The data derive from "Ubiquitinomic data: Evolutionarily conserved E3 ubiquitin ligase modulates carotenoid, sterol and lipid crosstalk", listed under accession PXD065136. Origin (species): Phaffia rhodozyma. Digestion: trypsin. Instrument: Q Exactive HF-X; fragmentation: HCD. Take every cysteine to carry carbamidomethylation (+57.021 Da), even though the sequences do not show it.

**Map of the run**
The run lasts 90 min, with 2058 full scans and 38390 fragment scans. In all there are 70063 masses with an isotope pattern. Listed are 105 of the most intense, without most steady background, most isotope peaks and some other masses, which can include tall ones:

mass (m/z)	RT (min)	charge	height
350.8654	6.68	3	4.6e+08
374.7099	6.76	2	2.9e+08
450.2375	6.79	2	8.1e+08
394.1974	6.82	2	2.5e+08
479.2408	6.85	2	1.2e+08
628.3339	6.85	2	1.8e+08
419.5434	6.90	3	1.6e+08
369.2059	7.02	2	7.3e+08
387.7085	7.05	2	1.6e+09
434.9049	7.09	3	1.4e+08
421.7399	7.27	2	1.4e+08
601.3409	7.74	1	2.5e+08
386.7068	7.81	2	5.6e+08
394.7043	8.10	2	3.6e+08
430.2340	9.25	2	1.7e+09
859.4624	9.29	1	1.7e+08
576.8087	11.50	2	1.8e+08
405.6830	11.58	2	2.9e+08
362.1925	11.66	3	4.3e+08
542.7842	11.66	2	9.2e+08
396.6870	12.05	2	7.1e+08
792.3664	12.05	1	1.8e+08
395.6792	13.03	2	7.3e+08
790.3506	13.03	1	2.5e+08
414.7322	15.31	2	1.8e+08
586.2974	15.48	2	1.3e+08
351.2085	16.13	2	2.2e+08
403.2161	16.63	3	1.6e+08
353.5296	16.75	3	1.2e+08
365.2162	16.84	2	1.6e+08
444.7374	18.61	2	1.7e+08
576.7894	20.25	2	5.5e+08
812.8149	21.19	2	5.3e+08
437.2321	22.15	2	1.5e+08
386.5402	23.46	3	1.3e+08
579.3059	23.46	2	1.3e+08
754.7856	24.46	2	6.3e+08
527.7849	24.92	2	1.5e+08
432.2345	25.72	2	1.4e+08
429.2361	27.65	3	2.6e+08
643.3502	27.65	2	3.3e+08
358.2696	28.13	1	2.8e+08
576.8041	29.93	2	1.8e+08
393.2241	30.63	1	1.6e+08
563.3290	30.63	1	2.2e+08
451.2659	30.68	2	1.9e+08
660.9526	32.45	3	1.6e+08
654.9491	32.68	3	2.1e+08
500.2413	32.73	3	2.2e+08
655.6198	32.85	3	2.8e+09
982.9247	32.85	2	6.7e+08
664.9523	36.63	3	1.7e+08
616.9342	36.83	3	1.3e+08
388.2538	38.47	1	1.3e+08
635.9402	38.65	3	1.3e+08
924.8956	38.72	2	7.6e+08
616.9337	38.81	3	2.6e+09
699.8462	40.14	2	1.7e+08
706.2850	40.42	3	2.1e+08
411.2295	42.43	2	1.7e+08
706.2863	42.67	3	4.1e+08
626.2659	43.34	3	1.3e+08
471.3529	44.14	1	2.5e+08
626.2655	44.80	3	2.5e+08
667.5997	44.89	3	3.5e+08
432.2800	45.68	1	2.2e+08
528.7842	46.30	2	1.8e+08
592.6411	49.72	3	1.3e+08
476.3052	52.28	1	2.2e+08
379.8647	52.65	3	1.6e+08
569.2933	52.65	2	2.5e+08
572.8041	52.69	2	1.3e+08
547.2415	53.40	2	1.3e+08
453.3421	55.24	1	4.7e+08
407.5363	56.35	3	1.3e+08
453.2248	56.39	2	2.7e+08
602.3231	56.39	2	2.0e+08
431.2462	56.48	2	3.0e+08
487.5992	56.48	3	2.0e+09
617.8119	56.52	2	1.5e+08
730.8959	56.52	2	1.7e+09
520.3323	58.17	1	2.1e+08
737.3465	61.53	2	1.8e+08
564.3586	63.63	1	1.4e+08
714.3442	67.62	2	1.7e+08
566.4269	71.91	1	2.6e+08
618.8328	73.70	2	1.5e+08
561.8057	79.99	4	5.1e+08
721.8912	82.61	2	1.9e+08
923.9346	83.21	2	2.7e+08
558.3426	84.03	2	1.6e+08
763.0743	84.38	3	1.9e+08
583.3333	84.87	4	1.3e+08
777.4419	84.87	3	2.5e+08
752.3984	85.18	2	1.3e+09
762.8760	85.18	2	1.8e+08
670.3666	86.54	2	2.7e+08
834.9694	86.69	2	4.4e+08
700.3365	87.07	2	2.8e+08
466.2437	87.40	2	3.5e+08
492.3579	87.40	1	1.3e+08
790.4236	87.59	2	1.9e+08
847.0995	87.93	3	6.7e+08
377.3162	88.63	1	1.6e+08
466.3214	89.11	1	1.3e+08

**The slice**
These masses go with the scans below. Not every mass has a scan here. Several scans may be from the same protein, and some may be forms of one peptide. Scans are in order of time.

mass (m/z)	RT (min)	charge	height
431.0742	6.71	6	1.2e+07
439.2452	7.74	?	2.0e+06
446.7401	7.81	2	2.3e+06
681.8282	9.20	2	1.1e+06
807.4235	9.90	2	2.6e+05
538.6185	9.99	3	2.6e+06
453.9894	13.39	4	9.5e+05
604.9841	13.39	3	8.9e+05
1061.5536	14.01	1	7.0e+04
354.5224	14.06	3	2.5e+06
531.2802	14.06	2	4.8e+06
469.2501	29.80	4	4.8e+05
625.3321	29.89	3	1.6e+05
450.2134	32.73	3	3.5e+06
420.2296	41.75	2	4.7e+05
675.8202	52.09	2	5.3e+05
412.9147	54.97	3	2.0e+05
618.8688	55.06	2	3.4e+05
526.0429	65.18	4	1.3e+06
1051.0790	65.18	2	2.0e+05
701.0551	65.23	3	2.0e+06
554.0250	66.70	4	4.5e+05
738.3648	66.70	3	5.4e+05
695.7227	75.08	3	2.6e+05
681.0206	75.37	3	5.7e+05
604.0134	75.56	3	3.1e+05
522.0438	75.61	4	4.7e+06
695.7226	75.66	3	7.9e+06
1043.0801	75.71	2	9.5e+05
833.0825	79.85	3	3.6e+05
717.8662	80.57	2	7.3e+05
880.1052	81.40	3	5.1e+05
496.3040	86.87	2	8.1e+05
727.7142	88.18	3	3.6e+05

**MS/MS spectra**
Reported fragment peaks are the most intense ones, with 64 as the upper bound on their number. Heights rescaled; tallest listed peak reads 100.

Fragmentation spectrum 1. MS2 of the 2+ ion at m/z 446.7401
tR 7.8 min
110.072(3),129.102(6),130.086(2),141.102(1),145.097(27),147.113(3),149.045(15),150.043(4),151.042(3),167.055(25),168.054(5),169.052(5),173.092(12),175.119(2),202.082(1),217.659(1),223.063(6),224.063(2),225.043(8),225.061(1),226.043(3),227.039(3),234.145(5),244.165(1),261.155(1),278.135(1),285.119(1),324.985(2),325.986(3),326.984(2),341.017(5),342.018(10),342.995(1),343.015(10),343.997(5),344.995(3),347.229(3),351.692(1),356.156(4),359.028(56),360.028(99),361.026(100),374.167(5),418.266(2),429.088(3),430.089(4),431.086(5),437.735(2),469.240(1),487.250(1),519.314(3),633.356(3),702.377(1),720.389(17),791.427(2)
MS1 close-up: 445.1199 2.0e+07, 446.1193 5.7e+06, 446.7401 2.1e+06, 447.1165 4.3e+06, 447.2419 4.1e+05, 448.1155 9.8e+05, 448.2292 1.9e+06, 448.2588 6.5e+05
Identified fragments:
129.10: y1-H2O
130.09: y1-NH3
145.10: a2
147.11: y1
173.09: b2
234.15: y2
347.23: y3
351.69: y7-H2O^2
356.16: b4-H2O
374.17: b4
418.27: y4
437.74: precursor-H2O^2
519.31: y5
633.36: y6
702.38: y7-H2O
720.39: y7
791.43: y8
Interpretation: TASNTAISK [0.99]

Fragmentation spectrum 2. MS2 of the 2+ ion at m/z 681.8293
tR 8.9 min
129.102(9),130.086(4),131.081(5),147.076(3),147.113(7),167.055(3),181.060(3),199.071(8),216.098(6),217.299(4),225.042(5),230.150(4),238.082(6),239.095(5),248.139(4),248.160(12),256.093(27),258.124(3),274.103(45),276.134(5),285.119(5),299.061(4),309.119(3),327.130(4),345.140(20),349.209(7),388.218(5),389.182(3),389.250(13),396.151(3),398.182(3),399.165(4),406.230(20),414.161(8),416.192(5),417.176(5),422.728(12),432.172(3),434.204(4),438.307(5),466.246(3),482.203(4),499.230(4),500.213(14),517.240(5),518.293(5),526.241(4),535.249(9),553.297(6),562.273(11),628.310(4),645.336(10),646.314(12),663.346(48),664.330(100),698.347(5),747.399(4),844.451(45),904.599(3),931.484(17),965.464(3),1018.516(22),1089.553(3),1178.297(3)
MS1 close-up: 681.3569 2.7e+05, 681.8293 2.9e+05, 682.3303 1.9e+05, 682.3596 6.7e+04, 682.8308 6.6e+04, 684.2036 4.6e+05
Identified fragments:
129.10: y1-H2O
130.09: y1-NH3
147.11: y1
199.07: b2-H2O
216.10: internal SGA
256.09: b3-H2O
274.10: b3
327.13: b4-H2O
345.14: b4
389.25: y2
414.16: b5-H2O
422.73: y6^2
432.17: b5
466.25: y7^2
518.29: y3
698.35: internal PTQEK(gg)
747.40: y5
844.45: y6
931.48: y7
1018.52: y8
1089.55: y9
Interpretation: (ac)-SSGASSPTQEK(gg)K [0.99]

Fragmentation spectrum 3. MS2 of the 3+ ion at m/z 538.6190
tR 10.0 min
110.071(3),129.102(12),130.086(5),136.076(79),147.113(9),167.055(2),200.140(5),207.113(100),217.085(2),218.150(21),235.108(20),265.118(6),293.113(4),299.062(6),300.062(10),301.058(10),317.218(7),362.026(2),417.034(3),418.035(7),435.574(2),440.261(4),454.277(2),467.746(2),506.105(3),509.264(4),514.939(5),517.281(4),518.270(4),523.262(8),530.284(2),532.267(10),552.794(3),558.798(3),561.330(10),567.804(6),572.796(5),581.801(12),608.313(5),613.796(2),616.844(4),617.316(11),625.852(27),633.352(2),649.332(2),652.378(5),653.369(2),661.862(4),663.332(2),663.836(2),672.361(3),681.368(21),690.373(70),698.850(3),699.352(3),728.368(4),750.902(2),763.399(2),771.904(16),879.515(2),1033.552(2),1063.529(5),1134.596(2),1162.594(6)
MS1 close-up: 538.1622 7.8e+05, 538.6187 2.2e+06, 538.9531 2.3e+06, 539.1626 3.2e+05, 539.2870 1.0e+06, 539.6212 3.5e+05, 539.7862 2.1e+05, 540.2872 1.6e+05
Identified fragments:
110.07: immonium H
129.10: y1-H2O
130.09: y1-NH3
136.08: immonium Y
147.11: y1
200.14: y2-H2O
207.11: a2
218.15: y2
235.11: b2
265.12: internal YE-CO
293.11: internal YE
317.22: y3
440.26: y8^2
454.28: y4
514.94: y12^3
561.33: y9^2
616.84: y10-H2O^2
625.85: y10^2
652.38: y6
681.37: y11-H2O^2
690.37: y11^2
698.85: b11^2
699.35: b11^2 M+1
763.40: y12-NH3^2
771.90: y12^2
879.52: y8
Interpretation: AYEEK(gg)ARPTHVAK [0.99]

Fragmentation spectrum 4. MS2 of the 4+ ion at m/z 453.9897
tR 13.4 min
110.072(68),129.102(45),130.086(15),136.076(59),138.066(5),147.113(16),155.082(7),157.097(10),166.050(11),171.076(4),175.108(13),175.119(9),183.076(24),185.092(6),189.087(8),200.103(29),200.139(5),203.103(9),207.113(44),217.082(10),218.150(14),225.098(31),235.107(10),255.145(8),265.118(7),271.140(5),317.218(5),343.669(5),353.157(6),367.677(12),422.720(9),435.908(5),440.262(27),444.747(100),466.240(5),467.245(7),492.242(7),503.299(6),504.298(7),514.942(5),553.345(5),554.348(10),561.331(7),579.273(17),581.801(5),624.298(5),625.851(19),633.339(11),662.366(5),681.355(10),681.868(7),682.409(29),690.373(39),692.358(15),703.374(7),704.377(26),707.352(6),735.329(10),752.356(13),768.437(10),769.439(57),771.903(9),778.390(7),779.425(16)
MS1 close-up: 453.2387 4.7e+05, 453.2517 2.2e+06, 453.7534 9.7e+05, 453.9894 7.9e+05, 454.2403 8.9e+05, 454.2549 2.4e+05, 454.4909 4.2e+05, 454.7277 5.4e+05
Against scan 3, this peptide measures about 199.09 Da heavier. Shared peaks include scan 3's y2, y3, y8^2, y9^2, y10^2, y11^2, y12^2 and y12^3.
Identified fragments:
110.07: immonium H
129.10: y1-H2O
130.09: y1-NH3
136.08: immonium Y
147.11: y1
183.08: b2-NH3
200.10: b2
200.14: y2-H2O
218.15: y2
271.14: b3
317.22: y3
440.26: y8^2
514.94: y12^3
561.33: y9^2
625.85: y10^2
690.37: y11^2
771.90: y12^2
Interpretation: AQAYEEK(gg)ARPTHVAK [0.99]

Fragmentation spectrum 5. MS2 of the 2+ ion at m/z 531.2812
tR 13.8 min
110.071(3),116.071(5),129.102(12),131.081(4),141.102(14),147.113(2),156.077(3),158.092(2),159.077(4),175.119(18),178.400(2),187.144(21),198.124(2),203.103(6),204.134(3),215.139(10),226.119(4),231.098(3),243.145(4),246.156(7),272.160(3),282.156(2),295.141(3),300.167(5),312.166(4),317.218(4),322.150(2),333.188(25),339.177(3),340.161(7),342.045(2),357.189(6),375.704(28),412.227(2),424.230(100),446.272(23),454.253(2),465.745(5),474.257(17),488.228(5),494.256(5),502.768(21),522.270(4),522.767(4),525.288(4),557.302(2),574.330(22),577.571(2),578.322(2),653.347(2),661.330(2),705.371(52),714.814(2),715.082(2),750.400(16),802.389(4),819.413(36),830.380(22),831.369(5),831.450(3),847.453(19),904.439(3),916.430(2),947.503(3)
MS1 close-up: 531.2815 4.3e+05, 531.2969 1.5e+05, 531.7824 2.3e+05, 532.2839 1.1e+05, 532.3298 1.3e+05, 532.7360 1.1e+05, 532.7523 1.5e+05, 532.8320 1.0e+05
Identified fragments:
158.09: y1-NH3
175.12: y1
246.16: y2
272.16: internal LSA
333.19: y3
339.18: b2-H2O
340.16: b2-NH3
357.19: b2
446.27: y4
488.23: b3
522.27: precursor-H2O^2
522.77: precursor-NH3^2
557.30: y5-NH3
574.33: y5
705.37: y6
802.39: y7-NH3
819.41: y7
Interpretation: K(gg)NMQLSAR [0.99]

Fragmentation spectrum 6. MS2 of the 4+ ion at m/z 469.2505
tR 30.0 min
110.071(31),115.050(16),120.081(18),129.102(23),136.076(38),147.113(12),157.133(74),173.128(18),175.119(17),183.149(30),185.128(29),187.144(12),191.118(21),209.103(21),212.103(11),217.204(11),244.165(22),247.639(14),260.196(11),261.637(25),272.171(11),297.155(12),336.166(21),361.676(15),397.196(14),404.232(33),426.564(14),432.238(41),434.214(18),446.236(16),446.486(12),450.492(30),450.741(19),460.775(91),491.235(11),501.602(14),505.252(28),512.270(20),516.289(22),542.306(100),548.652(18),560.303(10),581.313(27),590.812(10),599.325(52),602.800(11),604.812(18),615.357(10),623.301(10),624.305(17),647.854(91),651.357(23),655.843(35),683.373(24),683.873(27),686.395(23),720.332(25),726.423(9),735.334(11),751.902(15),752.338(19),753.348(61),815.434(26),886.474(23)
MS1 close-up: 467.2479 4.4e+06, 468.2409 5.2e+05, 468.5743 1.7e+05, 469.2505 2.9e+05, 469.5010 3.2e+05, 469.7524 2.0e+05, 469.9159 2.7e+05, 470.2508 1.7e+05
Identified fragments:
110.07: immonium H
136.08: immonium Y
175.12: y1
272.17: y2
404.23: y7^2
432.24: y11^3
460.78: y8^2
491.24: b3-H2O
501.60: y13^3
542.31: y9^2
590.81: y10-NH3^2
599.33: y10^2
647.85: y11^2
651.36: y6
683.37: y12^2
683.87: y12^2 M+1
751.90: y13^2
Interpretation: EK(gg)HAPNYIRPPNAPR [0.99]

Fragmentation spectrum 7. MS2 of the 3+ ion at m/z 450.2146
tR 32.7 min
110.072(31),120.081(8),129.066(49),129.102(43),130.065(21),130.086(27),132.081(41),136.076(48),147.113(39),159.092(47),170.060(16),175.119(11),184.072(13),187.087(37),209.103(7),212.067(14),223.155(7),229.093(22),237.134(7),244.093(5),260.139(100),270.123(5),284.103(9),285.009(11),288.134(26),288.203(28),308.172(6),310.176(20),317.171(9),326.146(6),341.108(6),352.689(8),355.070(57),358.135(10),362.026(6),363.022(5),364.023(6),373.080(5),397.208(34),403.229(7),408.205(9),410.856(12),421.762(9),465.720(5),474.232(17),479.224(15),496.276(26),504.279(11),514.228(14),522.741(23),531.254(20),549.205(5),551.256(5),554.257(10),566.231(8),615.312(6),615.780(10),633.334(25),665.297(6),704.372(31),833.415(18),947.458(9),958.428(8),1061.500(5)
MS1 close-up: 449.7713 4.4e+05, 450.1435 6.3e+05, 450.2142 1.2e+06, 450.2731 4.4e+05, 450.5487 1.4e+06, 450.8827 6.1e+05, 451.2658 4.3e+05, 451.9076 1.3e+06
Identified fragments:
110.07: immonium H
129.10: y1-H2O
130.09: y1-NH3
136.08: immonium Y
147.11: y1
159.09: immonium W
209.10: internal AH
229.09: internal NN
237.13: internal HV
244.09: internal NE
260.14: a2
270.12: b2-H2O
288.13: b2
308.17: internal AHV
310.18: y2
317.17: y5^2
352.69: y6^2
358.14: internal NNE
397.21: y3
408.21: y7-H2O^2
465.72: y8-NH3^2
474.23: y8^2
496.28: y4
522.74: y9-NH3^2
531.25: y9^2
615.78: y10-NH3^2
633.33: y5
704.37: y6
833.42: y7
947.46: y8
1061.50: y9
Interpretation: TWNNEAHVSYK [0.98]

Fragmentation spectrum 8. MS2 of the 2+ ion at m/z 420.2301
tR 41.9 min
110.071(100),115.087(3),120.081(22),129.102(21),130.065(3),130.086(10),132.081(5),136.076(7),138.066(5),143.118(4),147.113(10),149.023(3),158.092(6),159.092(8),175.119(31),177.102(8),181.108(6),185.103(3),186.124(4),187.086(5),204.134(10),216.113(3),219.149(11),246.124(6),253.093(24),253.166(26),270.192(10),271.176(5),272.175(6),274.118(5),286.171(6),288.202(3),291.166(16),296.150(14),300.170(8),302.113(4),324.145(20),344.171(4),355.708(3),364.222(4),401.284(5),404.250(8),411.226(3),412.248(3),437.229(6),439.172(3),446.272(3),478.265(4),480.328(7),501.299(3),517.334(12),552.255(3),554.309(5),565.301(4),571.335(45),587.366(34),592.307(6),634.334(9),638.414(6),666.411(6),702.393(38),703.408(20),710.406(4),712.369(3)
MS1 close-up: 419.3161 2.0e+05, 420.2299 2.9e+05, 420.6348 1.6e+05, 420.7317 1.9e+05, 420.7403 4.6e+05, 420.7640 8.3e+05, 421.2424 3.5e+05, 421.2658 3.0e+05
Identified fragments:
110.07: immonium H
129.10: y1-H2O
130.09: y1-NH3
147.11: y1
186.12: y2-H2O
204.13: y2
253.09: b2
411.23: precursor-H2O^2
587.37: y5
702.39: y6
Interpretation: HDIRNGK [0.45]
Further peaks fit a co-eluting peptide: HWLLSGK/2 at m/z 420.74, with y3 291.17, b2 324.15, y4 404.25, b3 437.23, y5 517.33

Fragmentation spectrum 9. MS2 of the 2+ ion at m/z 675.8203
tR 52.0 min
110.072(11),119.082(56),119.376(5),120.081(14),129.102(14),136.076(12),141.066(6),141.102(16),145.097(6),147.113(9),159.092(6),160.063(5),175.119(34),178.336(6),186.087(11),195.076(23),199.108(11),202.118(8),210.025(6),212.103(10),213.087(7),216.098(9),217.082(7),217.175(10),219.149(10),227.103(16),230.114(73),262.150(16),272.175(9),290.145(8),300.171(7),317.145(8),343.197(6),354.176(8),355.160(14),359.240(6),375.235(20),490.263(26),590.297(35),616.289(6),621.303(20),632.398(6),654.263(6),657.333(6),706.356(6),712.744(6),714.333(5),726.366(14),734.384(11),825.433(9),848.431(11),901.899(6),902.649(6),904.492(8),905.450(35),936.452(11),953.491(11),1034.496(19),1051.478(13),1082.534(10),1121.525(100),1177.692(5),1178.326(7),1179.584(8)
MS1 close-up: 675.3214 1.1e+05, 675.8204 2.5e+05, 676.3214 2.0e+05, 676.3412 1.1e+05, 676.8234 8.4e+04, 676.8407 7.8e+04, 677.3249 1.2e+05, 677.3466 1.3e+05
Identified fragments:
175.12: y1
202.12: a2
212.10: b2-H2O
213.09: b2-NH3
216.10: internal QS
217.08: internal SE
230.11: b2
262.15: y2
317.15: b3
375.24: y3
490.26: y4
616.29: y11-H2O^2
621.30: y5
734.38: y6
848.43: y7
905.45: y8
1034.50: y9
1121.53: y10
Interpretation: TQSEGNLMDISR [0.99]

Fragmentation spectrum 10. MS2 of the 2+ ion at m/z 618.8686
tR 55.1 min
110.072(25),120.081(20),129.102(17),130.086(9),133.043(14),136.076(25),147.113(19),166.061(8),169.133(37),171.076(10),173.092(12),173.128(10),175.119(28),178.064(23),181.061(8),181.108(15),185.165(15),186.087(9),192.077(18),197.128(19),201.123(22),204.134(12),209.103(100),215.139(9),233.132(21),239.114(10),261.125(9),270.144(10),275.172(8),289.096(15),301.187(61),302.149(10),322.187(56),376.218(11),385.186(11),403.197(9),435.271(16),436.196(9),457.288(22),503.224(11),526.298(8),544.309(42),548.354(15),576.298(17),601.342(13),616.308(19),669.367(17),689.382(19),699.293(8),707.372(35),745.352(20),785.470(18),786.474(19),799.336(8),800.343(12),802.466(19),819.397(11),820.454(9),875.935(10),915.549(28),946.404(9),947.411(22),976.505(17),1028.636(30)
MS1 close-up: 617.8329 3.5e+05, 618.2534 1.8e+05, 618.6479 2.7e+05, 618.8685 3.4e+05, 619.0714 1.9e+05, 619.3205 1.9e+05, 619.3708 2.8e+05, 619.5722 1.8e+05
Identified fragments:
110.07: immonium H
129.10: y1-H2O
130.09: y1-NH3
147.11: y1
181.11: a2
204.13: y2
209.10: b2
301.19: y3
322.19: b3
435.27: b4
548.35: b5
576.30: y6
689.38: y7
802.47: y8
915.55: y9
1028.64: y10
Interpretation: AHLLLISSTPGK [0.99]
Further peaks fit a co-eluting peptide: HTTYIETSTIYPATAGK/3 at m/z 618.65, with b2 239.11, y3 275.17, y4 376.22, b4 503.22, y6 544.31, b5 616.31, y7 707.37, b6 745.35, y8 820.45

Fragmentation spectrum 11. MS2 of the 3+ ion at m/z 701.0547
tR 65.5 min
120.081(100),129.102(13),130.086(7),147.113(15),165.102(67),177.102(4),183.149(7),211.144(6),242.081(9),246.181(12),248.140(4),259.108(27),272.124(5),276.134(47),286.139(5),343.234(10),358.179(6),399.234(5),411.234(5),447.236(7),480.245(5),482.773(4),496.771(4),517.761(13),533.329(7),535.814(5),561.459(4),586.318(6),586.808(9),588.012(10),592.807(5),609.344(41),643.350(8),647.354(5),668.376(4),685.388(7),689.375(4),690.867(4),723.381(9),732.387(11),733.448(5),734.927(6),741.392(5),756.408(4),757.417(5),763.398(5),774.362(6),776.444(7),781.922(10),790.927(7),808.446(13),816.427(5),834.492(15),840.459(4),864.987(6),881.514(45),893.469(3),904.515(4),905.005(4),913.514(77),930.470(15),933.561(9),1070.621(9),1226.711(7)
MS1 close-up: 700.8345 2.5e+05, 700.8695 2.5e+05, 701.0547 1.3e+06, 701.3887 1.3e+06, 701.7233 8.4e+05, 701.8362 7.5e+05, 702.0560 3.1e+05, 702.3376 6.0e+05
Identified fragments:
120.08: immonium F
129.10: y1-H2O
130.09: y1-NH3
147.11: y1
183.15: internal PL-CO
211.14: internal PL
246.18: y2
248.14: a2
259.11: b2-NH3
276.13: b2
358.18: internal PLM(ox)
399.23: internal K(gg)GV
533.33: y5
535.81: y10^2
609.34: y16^3
733.45: y7
734.93: y13^2
756.41: internal PLM(ox)K(gg)GV
776.44: y14-CH4SO^2
808.45: y14^2
834.49: y8
864.99: y15^2
881.51: y16-CH4SO^2
904.52: y16-H2O^2
905.01: y16-NH3^2
913.51: y16^2
933.56: y9
1070.62: y10
1226.71: y12
Interpretation: FQPLM(ox)K(gg)GVHVTSISTVVK [0.99]

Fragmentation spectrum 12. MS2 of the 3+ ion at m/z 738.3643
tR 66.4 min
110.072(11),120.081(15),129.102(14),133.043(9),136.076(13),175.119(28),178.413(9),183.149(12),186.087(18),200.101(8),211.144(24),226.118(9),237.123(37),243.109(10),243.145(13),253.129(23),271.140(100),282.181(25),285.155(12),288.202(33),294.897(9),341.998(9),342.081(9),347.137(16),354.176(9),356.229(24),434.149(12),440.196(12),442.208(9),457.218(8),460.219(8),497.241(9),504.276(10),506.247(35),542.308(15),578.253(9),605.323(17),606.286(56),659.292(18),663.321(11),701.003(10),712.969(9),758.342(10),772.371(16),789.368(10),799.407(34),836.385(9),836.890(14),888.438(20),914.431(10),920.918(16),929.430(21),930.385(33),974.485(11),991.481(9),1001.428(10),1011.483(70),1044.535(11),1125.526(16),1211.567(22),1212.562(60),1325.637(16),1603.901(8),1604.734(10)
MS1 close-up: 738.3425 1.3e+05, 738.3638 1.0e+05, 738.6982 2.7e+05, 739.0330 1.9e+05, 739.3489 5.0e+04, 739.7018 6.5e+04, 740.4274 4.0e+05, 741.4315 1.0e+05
Identified fragments:
110.07: immonium H
133.04: immonium C(cam)
175.12: y1
288.20: y2
347.14: internal SCV
356.23: b2
434.15: internal WSC
460.22: internal SCVI
497.24: y9-H2O^2
504.28: y4
506.25: y9^2
542.31: b3
605.32: y5
663.32: y12^2
789.37: b5
799.41: y7
836.39: y15^2
836.89: y15^2 M+1
888.44: b6
914.43: y8
920.92: y16-NH3^2
929.43: y16^2
1011.48: y9
1125.53: y10
1212.56: y11
1325.64: y12
Interpretation: IK(gg)WSCVISNPDGHTSELR [0.99]

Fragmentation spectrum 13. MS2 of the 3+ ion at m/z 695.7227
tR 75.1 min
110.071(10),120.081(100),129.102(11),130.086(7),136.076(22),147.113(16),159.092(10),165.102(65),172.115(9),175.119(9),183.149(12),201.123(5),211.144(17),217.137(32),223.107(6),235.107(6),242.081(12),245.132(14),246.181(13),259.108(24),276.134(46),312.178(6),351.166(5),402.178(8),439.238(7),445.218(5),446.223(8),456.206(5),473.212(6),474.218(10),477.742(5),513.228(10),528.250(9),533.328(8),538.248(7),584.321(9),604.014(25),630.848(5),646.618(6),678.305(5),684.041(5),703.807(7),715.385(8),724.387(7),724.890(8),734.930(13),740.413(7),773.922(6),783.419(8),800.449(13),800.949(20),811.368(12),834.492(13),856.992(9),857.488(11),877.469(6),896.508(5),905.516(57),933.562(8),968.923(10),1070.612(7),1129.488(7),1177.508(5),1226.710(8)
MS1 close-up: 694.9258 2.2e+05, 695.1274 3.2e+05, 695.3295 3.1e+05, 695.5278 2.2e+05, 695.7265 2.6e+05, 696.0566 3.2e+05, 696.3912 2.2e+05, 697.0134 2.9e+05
Relative to scan 11, this peptide measures about 16.00 Da lighter. The peaks in common include that scan's y1, y2, y5, y8, y9, y10, y12 and y13^2. Shifted by that mass, divided by the ion's charge: that scan's y14^2 to 800.45, y15^2 to 856.99, y16^2 to 905.52, y16^3 to 604.01.
Identified fragments:
110.07: immonium H
120.08: immonium F
129.10: y1-H2O
130.09: y1-NH3
147.11: y1
183.15: internal PL-CO
201.12: internal VT
211.14: internal PL
217.14: internal LM-CO
245.13: internal LM
246.18: y2
259.11: b2-NH3
276.13: b2
533.33: y5
584.32: internal PLMK(gg)
604.01: y16^3
734.93: y13^2
740.41: internal PLMK(gg)GV
800.45: y14^2
800.95: y14^2 M+1
834.49: y8
856.99: y15^2
857.49: y15^2 M+1
896.51: y16-H2O^2
905.52: y16^2
933.56: y9
1070.61: y10
1226.71: y12
Interpretation: FQPLMK(gg)GVHVTSISTVVK [0.99]

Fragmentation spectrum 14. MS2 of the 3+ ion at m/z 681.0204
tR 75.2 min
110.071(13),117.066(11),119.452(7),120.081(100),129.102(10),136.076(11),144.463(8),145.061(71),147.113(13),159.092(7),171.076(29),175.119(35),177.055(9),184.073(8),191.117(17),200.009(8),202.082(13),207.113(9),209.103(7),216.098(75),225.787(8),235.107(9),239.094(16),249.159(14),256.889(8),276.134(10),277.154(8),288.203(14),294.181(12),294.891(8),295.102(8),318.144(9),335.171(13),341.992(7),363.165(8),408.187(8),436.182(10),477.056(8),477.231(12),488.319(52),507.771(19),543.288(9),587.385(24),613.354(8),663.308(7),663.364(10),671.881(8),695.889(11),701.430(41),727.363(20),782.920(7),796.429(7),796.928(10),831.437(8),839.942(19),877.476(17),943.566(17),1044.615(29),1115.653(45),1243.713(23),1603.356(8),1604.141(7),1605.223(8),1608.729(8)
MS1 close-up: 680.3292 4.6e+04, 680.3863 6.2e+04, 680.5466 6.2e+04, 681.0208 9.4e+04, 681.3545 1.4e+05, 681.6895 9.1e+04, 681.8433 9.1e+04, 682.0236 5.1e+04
Identified fragments:
117.07: a2
120.08: immonium F
145.06: b2
175.12: y1
184.07: internal SN-H2O
202.08: internal SN
207.11: internal FS-CO
216.10: b3
235.11: internal FS
276.13: internal FQ
288.20: y2
335.17: a4
363.17: b4
436.18: internal FSSN
488.32: y4
543.29: internal QATK(gg)
587.39: y5
613.35: y10-H2O^2
695.89: y11^2
701.43: y6
796.43: y13^2
796.93: y13^2 M+1
831.44: y14-NH3^2
839.94: y14^2
943.57: y7
1044.62: y8
1115.65: y9
1243.71: y10
Interpretation: SGAFSSNFQATK(gg)NVSLLR [0.99]

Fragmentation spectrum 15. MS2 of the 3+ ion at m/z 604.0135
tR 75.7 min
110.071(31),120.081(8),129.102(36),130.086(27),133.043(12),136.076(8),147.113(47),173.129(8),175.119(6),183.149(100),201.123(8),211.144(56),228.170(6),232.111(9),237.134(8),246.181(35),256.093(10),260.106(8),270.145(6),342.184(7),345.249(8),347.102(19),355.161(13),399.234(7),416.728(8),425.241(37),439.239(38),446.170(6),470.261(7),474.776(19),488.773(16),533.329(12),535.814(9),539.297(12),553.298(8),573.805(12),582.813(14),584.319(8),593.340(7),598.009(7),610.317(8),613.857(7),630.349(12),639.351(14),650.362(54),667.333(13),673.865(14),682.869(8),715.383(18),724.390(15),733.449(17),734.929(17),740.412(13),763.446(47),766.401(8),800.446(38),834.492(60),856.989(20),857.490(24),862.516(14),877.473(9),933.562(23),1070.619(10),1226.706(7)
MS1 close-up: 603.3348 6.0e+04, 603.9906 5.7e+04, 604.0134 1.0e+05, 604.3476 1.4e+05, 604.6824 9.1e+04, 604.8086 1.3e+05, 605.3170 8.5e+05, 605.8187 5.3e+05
Compared with scan 13, the neutral mass is about 275.13 Da lighter. The peaks in common include that scan's y5, y8, y9, y10, y12, y13^2, y14^2 and y15^2.
Identified fragments:
110.07: immonium H
129.10: y1-H2O
130.09: y1-NH3
147.11: y1
173.13: y3^2
183.15: a2
201.12: internal VT
211.14: b2
228.17: y2-H2O
237.13: internal VH
246.18: y2
342.18: b3
345.25: y3
399.23: internal K(gg)GV
439.24: b7^2
488.77: b8^2
533.33: y5
535.81: y10^2
539.30: b9^2
573.81: b10-H2O^2
582.81: b10^2
584.32: b4
598.01: precursor-H2O^3
613.86: y12^2
630.35: b11-H2O^2
639.35: b11^2
673.87: b12-H2O^2
682.87: b12^2
724.39: b13-H2O^2
733.45: y7
734.93: y13^2
740.41: b6
800.45: y14^2
834.49: y8
856.99: y15^2
857.49: y15^2 M+1
877.47: b7
933.56: y9
1070.62: y10
1226.71: y12
Interpretation: PLMK(gg)GVHVTSISTVVK [0.99]

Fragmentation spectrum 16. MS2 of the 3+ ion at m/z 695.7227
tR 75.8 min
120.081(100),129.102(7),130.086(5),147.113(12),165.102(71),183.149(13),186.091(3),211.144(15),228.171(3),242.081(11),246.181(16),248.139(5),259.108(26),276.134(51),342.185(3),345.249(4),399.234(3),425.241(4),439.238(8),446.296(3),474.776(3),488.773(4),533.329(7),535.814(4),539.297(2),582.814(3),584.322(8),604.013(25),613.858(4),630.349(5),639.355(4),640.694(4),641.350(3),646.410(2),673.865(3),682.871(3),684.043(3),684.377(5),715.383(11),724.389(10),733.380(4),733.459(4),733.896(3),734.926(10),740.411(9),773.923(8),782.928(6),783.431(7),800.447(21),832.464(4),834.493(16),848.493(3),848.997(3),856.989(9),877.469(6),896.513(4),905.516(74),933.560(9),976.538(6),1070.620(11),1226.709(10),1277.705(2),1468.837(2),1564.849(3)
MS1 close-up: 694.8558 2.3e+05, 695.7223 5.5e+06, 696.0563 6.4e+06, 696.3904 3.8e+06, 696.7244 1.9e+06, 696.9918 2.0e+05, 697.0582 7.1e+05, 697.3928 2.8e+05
Same precursor as scan 13. Recurring here: that scan's y9, y10, y12, y13^2, y14^2, y15^2, y16^2 and y16^3.
Identified fragments:
120.08: immonium F
129.10: y1-H2O
130.09: y1-NH3
147.11: y1
183.15: internal PL-CO
211.14: internal PL
228.17: y2-H2O
246.18: y2
248.14: a2
259.11: b2-NH3
276.13: b2
342.19: internal PLM
345.25: y3
399.23: internal K(gg)GV
446.30: y4
533.33: y5
535.81: y10^2
584.32: internal PLMK(gg)
604.01: y16^3
613.86: y12^2
646.41: y6
734.93: y13^2
740.41: internal PLMK(gg)GV
800.45: y14^2
834.49: y8
856.99: y15^2
896.51: y16-H2O^2
905.52: y16^2
933.56: y9
1070.62: y10
1226.71: y12
1468.84: y13
Interpretation: FQPLMK(gg)GVHVTSISTVVK [0.99]

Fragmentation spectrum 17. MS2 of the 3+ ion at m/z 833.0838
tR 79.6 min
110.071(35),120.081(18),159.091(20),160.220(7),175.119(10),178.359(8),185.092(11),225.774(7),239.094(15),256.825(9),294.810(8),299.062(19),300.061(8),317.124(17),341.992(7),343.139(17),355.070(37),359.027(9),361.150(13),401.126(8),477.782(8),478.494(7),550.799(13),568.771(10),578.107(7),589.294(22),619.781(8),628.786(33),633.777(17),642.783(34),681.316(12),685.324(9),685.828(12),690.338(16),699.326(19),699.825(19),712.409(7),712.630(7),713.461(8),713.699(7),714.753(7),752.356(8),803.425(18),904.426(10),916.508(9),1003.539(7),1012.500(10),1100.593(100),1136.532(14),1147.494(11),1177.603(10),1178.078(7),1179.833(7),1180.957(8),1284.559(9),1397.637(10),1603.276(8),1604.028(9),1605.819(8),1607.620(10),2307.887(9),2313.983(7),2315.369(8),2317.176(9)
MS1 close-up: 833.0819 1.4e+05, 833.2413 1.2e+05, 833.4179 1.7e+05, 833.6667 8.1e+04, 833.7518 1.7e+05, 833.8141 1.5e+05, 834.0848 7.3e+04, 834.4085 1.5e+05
Identified fragments:
110.07: immonium H
159.09: immonium W
175.12: y1
185.09: internal PS
343.14: b3-H2O
361.15: b3
550.80: y10^2
589.29: y5
633.78: b12-H2O^2
642.78: b12^2
690.34: y6
699.33: b13^2
699.83: b13^2 M+1
803.43: y7
916.51: y8
1003.54: y9
1012.50: y19^2
1100.59: y10
1147.49: b11
1284.56: b12
1397.64: b13
Interpretation: SSWLSSHTSSSHLPSLLTPSTER [0.99]

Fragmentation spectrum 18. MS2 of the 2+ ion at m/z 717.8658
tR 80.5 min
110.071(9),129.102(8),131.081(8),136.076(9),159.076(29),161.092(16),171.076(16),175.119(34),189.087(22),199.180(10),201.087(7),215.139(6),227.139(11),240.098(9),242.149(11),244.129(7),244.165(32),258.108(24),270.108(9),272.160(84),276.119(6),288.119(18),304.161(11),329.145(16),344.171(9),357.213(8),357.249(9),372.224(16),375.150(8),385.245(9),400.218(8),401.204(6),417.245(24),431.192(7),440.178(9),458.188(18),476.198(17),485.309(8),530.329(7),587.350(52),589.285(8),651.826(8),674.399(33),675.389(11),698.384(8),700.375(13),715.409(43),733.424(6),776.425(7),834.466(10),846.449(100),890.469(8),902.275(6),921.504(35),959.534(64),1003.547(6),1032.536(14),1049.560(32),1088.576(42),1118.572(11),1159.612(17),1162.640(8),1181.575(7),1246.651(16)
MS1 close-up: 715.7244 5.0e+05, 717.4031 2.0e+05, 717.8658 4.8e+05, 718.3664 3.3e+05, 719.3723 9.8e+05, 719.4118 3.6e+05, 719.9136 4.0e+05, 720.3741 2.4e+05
Identified fragments:
161.09: a2
171.08: b2-H2O
175.12: y1
189.09: b2
201.09: internal AE
258.11: b3-H2O
270.11: internal SAE-H2O
276.12: b3
288.12: internal SAE
304.16: y2
329.15: b4-H2O
375.15: internal SSAE
400.22: y3-NH3
401.20: internal SAEI
417.25: y3
458.19: b5-H2O
476.20: b5
530.33: y4
587.35: y5
589.29: b6
698.38: y6-NH3
715.41: y6
846.45: y7
959.53: y8
1088.58: y9
1159.61: y10
1246.65: y11
Interpretation: TSSAEIMQGIIER [0.99]
Further peaks fit a co-eluting peptide: TGLIQSTTFLGAPK/2 at m/z 717.40, with b2 159.08, y2 244.17, b3 272.16, y4 372.22, b4 385.25, y5 485.31, y7 733.42, y8 834.47, y9 921.50, y10 1049.56, y11 1162.64

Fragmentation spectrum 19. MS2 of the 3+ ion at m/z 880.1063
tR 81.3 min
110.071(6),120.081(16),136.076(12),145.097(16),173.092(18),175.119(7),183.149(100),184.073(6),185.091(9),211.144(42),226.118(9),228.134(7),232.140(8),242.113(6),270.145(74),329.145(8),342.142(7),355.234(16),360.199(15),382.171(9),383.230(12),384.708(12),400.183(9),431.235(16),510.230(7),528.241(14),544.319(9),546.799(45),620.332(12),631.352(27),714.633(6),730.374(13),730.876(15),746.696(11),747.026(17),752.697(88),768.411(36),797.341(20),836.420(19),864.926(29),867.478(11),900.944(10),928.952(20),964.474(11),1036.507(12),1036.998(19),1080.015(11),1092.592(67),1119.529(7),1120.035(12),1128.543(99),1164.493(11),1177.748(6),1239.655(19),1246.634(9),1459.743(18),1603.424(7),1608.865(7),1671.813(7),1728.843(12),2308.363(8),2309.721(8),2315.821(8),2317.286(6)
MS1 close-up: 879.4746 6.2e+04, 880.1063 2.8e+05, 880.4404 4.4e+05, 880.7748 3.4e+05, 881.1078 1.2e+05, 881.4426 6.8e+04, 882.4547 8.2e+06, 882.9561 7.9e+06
Identified fragments:
110.07: immonium H
120.08: immonium F
136.08: immonium Y
145.10: a2
173.09: b2
175.12: y1
183.15: internal PI-CO
185.09: internal PS
211.14: internal PI
226.12: internal PQ
228.13: internal QV
232.14: y2
242.11: internal PSG
270.15: b3
329.15: internal PSGS
355.23: a4
360.20: y4
383.23: b4
384.71: y8^2
400.18: internal PSGSA
431.24: y5
544.32: y6
546.80: y11^2
620.33: y12^2
631.35: y7
730.37: y14^2
730.88: y14^2 M+1
768.41: y8
836.42: y16^2
864.93: y17^2
867.48: y9
928.95: y19^2
964.47: y20^2
1036.51: y22^2
1080.02: y23^2
1092.59: y11
1119.53: y24-H2O^2
1120.04: y24-NH3^2
1128.54: y24^2
1239.66: y12
1459.74: y14
1671.81: y16
1728.84: y17
Interpretation: TAPIPSGSAGAGPDGYFPQVHSLAGAGR [0.99]

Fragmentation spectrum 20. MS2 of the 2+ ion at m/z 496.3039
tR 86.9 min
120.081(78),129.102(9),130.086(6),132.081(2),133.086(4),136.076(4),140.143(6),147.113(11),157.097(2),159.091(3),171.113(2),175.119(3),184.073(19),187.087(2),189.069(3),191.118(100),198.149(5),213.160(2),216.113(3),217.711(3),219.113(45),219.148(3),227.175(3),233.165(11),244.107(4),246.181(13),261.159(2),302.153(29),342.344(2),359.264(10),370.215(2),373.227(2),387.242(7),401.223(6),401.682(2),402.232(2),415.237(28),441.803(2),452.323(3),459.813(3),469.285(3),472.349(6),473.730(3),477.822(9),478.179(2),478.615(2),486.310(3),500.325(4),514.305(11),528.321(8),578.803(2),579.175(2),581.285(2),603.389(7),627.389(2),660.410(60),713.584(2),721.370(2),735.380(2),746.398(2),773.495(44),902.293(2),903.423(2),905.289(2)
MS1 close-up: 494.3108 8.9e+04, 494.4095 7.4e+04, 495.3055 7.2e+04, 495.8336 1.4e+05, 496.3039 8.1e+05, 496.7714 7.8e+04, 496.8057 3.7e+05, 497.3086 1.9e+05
Identified fragments:
120.08: immonium F
129.10: y1-H2O
130.09: y1-NH3
147.11: y1
171.11: internal IG
189.07: internal GM
191.12: a2
213.16: internal LV
219.11: b2
227.18: internal LL
233.17: internal FI-CO
246.18: y2
261.16: internal FI
302.15: internal IGM
359.26: y3
415.24: internal IGML
472.35: y4
603.39: y5
660.41: y6
773.50: y7
Interpretation: AFIGMLLVK [0.99]

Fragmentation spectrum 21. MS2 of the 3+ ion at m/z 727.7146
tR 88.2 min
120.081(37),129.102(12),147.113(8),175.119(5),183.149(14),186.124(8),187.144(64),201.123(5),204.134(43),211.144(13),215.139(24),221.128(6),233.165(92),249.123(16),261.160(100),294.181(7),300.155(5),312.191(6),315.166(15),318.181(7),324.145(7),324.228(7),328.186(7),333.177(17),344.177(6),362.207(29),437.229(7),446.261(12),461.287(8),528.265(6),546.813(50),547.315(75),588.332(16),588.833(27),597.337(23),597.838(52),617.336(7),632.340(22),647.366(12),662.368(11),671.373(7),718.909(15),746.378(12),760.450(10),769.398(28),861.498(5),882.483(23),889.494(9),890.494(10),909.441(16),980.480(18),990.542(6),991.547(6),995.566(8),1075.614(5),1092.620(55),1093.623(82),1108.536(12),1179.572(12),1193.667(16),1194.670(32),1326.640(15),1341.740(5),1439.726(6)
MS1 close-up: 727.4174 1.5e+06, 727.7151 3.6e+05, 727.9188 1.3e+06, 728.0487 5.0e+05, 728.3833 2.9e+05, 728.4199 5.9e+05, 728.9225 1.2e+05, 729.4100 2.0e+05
Identified fragments:
120.08: immonium F
175.12: y1
187.14: a2
215.14: b2
344.18: b3
617.34: y4
746.38: y5
909.44: y6
980.48: y7
1108.54: y8
1179.57: y9
1326.64: y10
1439.73: y11
Interpretation: TLEAIDVIFAQAYEEK(gg)AR [0.98]

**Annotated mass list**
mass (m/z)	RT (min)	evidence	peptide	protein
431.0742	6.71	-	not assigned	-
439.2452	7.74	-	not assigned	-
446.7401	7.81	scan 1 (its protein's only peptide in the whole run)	TASNTAISK	DNA polymerase epsilon, subunit C (A0A0F7SL56) (rests on one peptide)
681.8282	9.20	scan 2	(ac)-SSGASSPTQEK(gg)K	Hexose carrier protein (A0A0F7SP73)
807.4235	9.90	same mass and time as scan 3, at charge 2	AYEEK(gg)ARPTHVAK	Hexose carrier protein (A0A0F7SP73)
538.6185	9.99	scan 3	AYEEK(gg)ARPTHVAK	Hexose carrier protein (A0A0F7SP73)
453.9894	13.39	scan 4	AQAYEEK(gg)ARPTHVAK	Hexose carrier protein (A0A0F7SP73)
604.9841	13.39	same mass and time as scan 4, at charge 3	AQAYEEK(gg)ARPTHVAK	Hexose carrier protein (A0A0F7SP73)
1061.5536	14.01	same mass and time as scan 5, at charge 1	K(gg)NMQLSAR	Hexose carrier protein (A0A0F7SP73)
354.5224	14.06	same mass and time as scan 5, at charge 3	K(gg)NMQLSAR	Hexose carrier protein (A0A0F7SP73)
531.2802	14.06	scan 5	K(gg)NMQLSAR	Hexose carrier protein (A0A0F7SP73)
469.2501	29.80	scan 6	EK(gg)HAPNYIRPPNAPR	Thioredoxin binding protein TBP-2/VDUP1 (A0A0F7SMM4)
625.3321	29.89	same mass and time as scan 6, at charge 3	EK(gg)HAPNYIRPPNAPR	Thioredoxin binding protein TBP-2/VDUP1 (A0A0F7SMM4)
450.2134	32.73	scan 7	TWNNEAHVSYK	Thioredoxin binding protein TBP-2/VDUP1 (A0A0F7SMM4)
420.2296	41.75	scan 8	HDIRNGK (only a guess)	Thioredoxin binding protein TBP-2/VDUP1 (A0A0F7SMM4), if the peptide is right
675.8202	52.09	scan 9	TQSEGNLMDISR	Thioredoxin binding protein TBP-2/VDUP1 (A0A0F7SMM4)
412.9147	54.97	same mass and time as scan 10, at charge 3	AHLLLISSTPGK	Predicted membrane protein, contains two CBS domains (A0A0F7SVG4)
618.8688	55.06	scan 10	AHLLLISSTPGK	Predicted membrane protein, contains two CBS domains (A0A0F7SVG4)
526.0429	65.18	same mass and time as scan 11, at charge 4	FQPLM(ox)K(gg)GVHVTSISTVVK	Thioredoxin binding protein TBP-2/VDUP1 (A0A0F7SMM4)
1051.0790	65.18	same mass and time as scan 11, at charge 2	FQPLM(ox)K(gg)GVHVTSISTVVK	Thioredoxin binding protein TBP-2/VDUP1 (A0A0F7SMM4)
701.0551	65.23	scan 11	FQPLM(ox)K(gg)GVHVTSISTVVK	Thioredoxin binding protein TBP-2/VDUP1 (A0A0F7SMM4)
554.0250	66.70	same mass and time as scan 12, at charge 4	IK(gg)WSCVISNPDGHTSELR	Thioredoxin binding protein TBP-2/VDUP1 (A0A0F7SMM4)
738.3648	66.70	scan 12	IK(gg)WSCVISNPDGHTSELR	Thioredoxin binding protein TBP-2/VDUP1 (A0A0F7SMM4)
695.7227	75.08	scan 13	FQPLMK(gg)GVHVTSISTVVK	Thioredoxin binding protein TBP-2/VDUP1 (A0A0F7SMM4)
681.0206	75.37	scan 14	SGAFSSNFQATK(gg)NVSLLR	Thioredoxin binding protein TBP-2/VDUP1 (A0A0F7SMM4)
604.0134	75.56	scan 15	PLMK(gg)GVHVTSISTVVK	Thioredoxin binding protein TBP-2/VDUP1 (A0A0F7SMM4)
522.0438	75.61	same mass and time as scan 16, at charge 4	FQPLMK(gg)GVHVTSISTVVK	Thioredoxin binding protein TBP-2/VDUP1 (A0A0F7SMM4)
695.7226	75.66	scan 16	FQPLMK(gg)GVHVTSISTVVK	Thioredoxin binding protein TBP-2/VDUP1 (A0A0F7SMM4)
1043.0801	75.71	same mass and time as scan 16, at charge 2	FQPLMK(gg)GVHVTSISTVVK	Thioredoxin binding protein TBP-2/VDUP1 (A0A0F7SMM4)
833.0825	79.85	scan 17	SSWLSSHTSSSHLPSLLTPSTER	Thioredoxin binding protein TBP-2/VDUP1 (A0A0F7SMM4)
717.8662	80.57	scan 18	TSSAEIMQGIIER	Predicted membrane protein, contains two CBS domains (A0A0F7SVG4)
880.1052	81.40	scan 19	TAPIPSGSAGAGPDGYFPQVHSLAGAGR	Thioredoxin binding protein TBP-2/VDUP1 (A0A0F7SMM4)
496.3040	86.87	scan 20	AFIGMLLVK	Predicted membrane protein, contains two CBS domains (A0A0F7SVG4)
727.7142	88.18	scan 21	TLEAIDVIFAQAYEEK(gg)AR	Hexose carrier protein (A0A0F7SP73)

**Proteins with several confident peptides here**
- Scans 2, 3, 4, 5 and 21: 5 peptides of Hexose carrier protein (A0A0F7SP73, Phaffia rhodozyma). These scans cover residues 2-20 and 497-520 of its 575 residues.
- Scans 6, 7, 9, 11, 12, 13, 14, 15, 16, 17 and 19: 9 peptides of Thioredoxin binding protein TBP-2/VDUP1 (A0A0F7SMM4, Phaffia rhodozyma). These scans cover residues 4-26, 240-250, 258-275, 321-338, 373-387, 412-439, 529-546 and 923-934 of its 1070 residues. Scan 8 may belong here too.
- Scans 10, 18 and 20: 3 peptides of Predicted membrane protein, contains two CBS domains (A0A0F7SVG4, Phaffia rhodozyma). These scans cover residues 250-258, 300-311 and 352-364 of its 418 residues.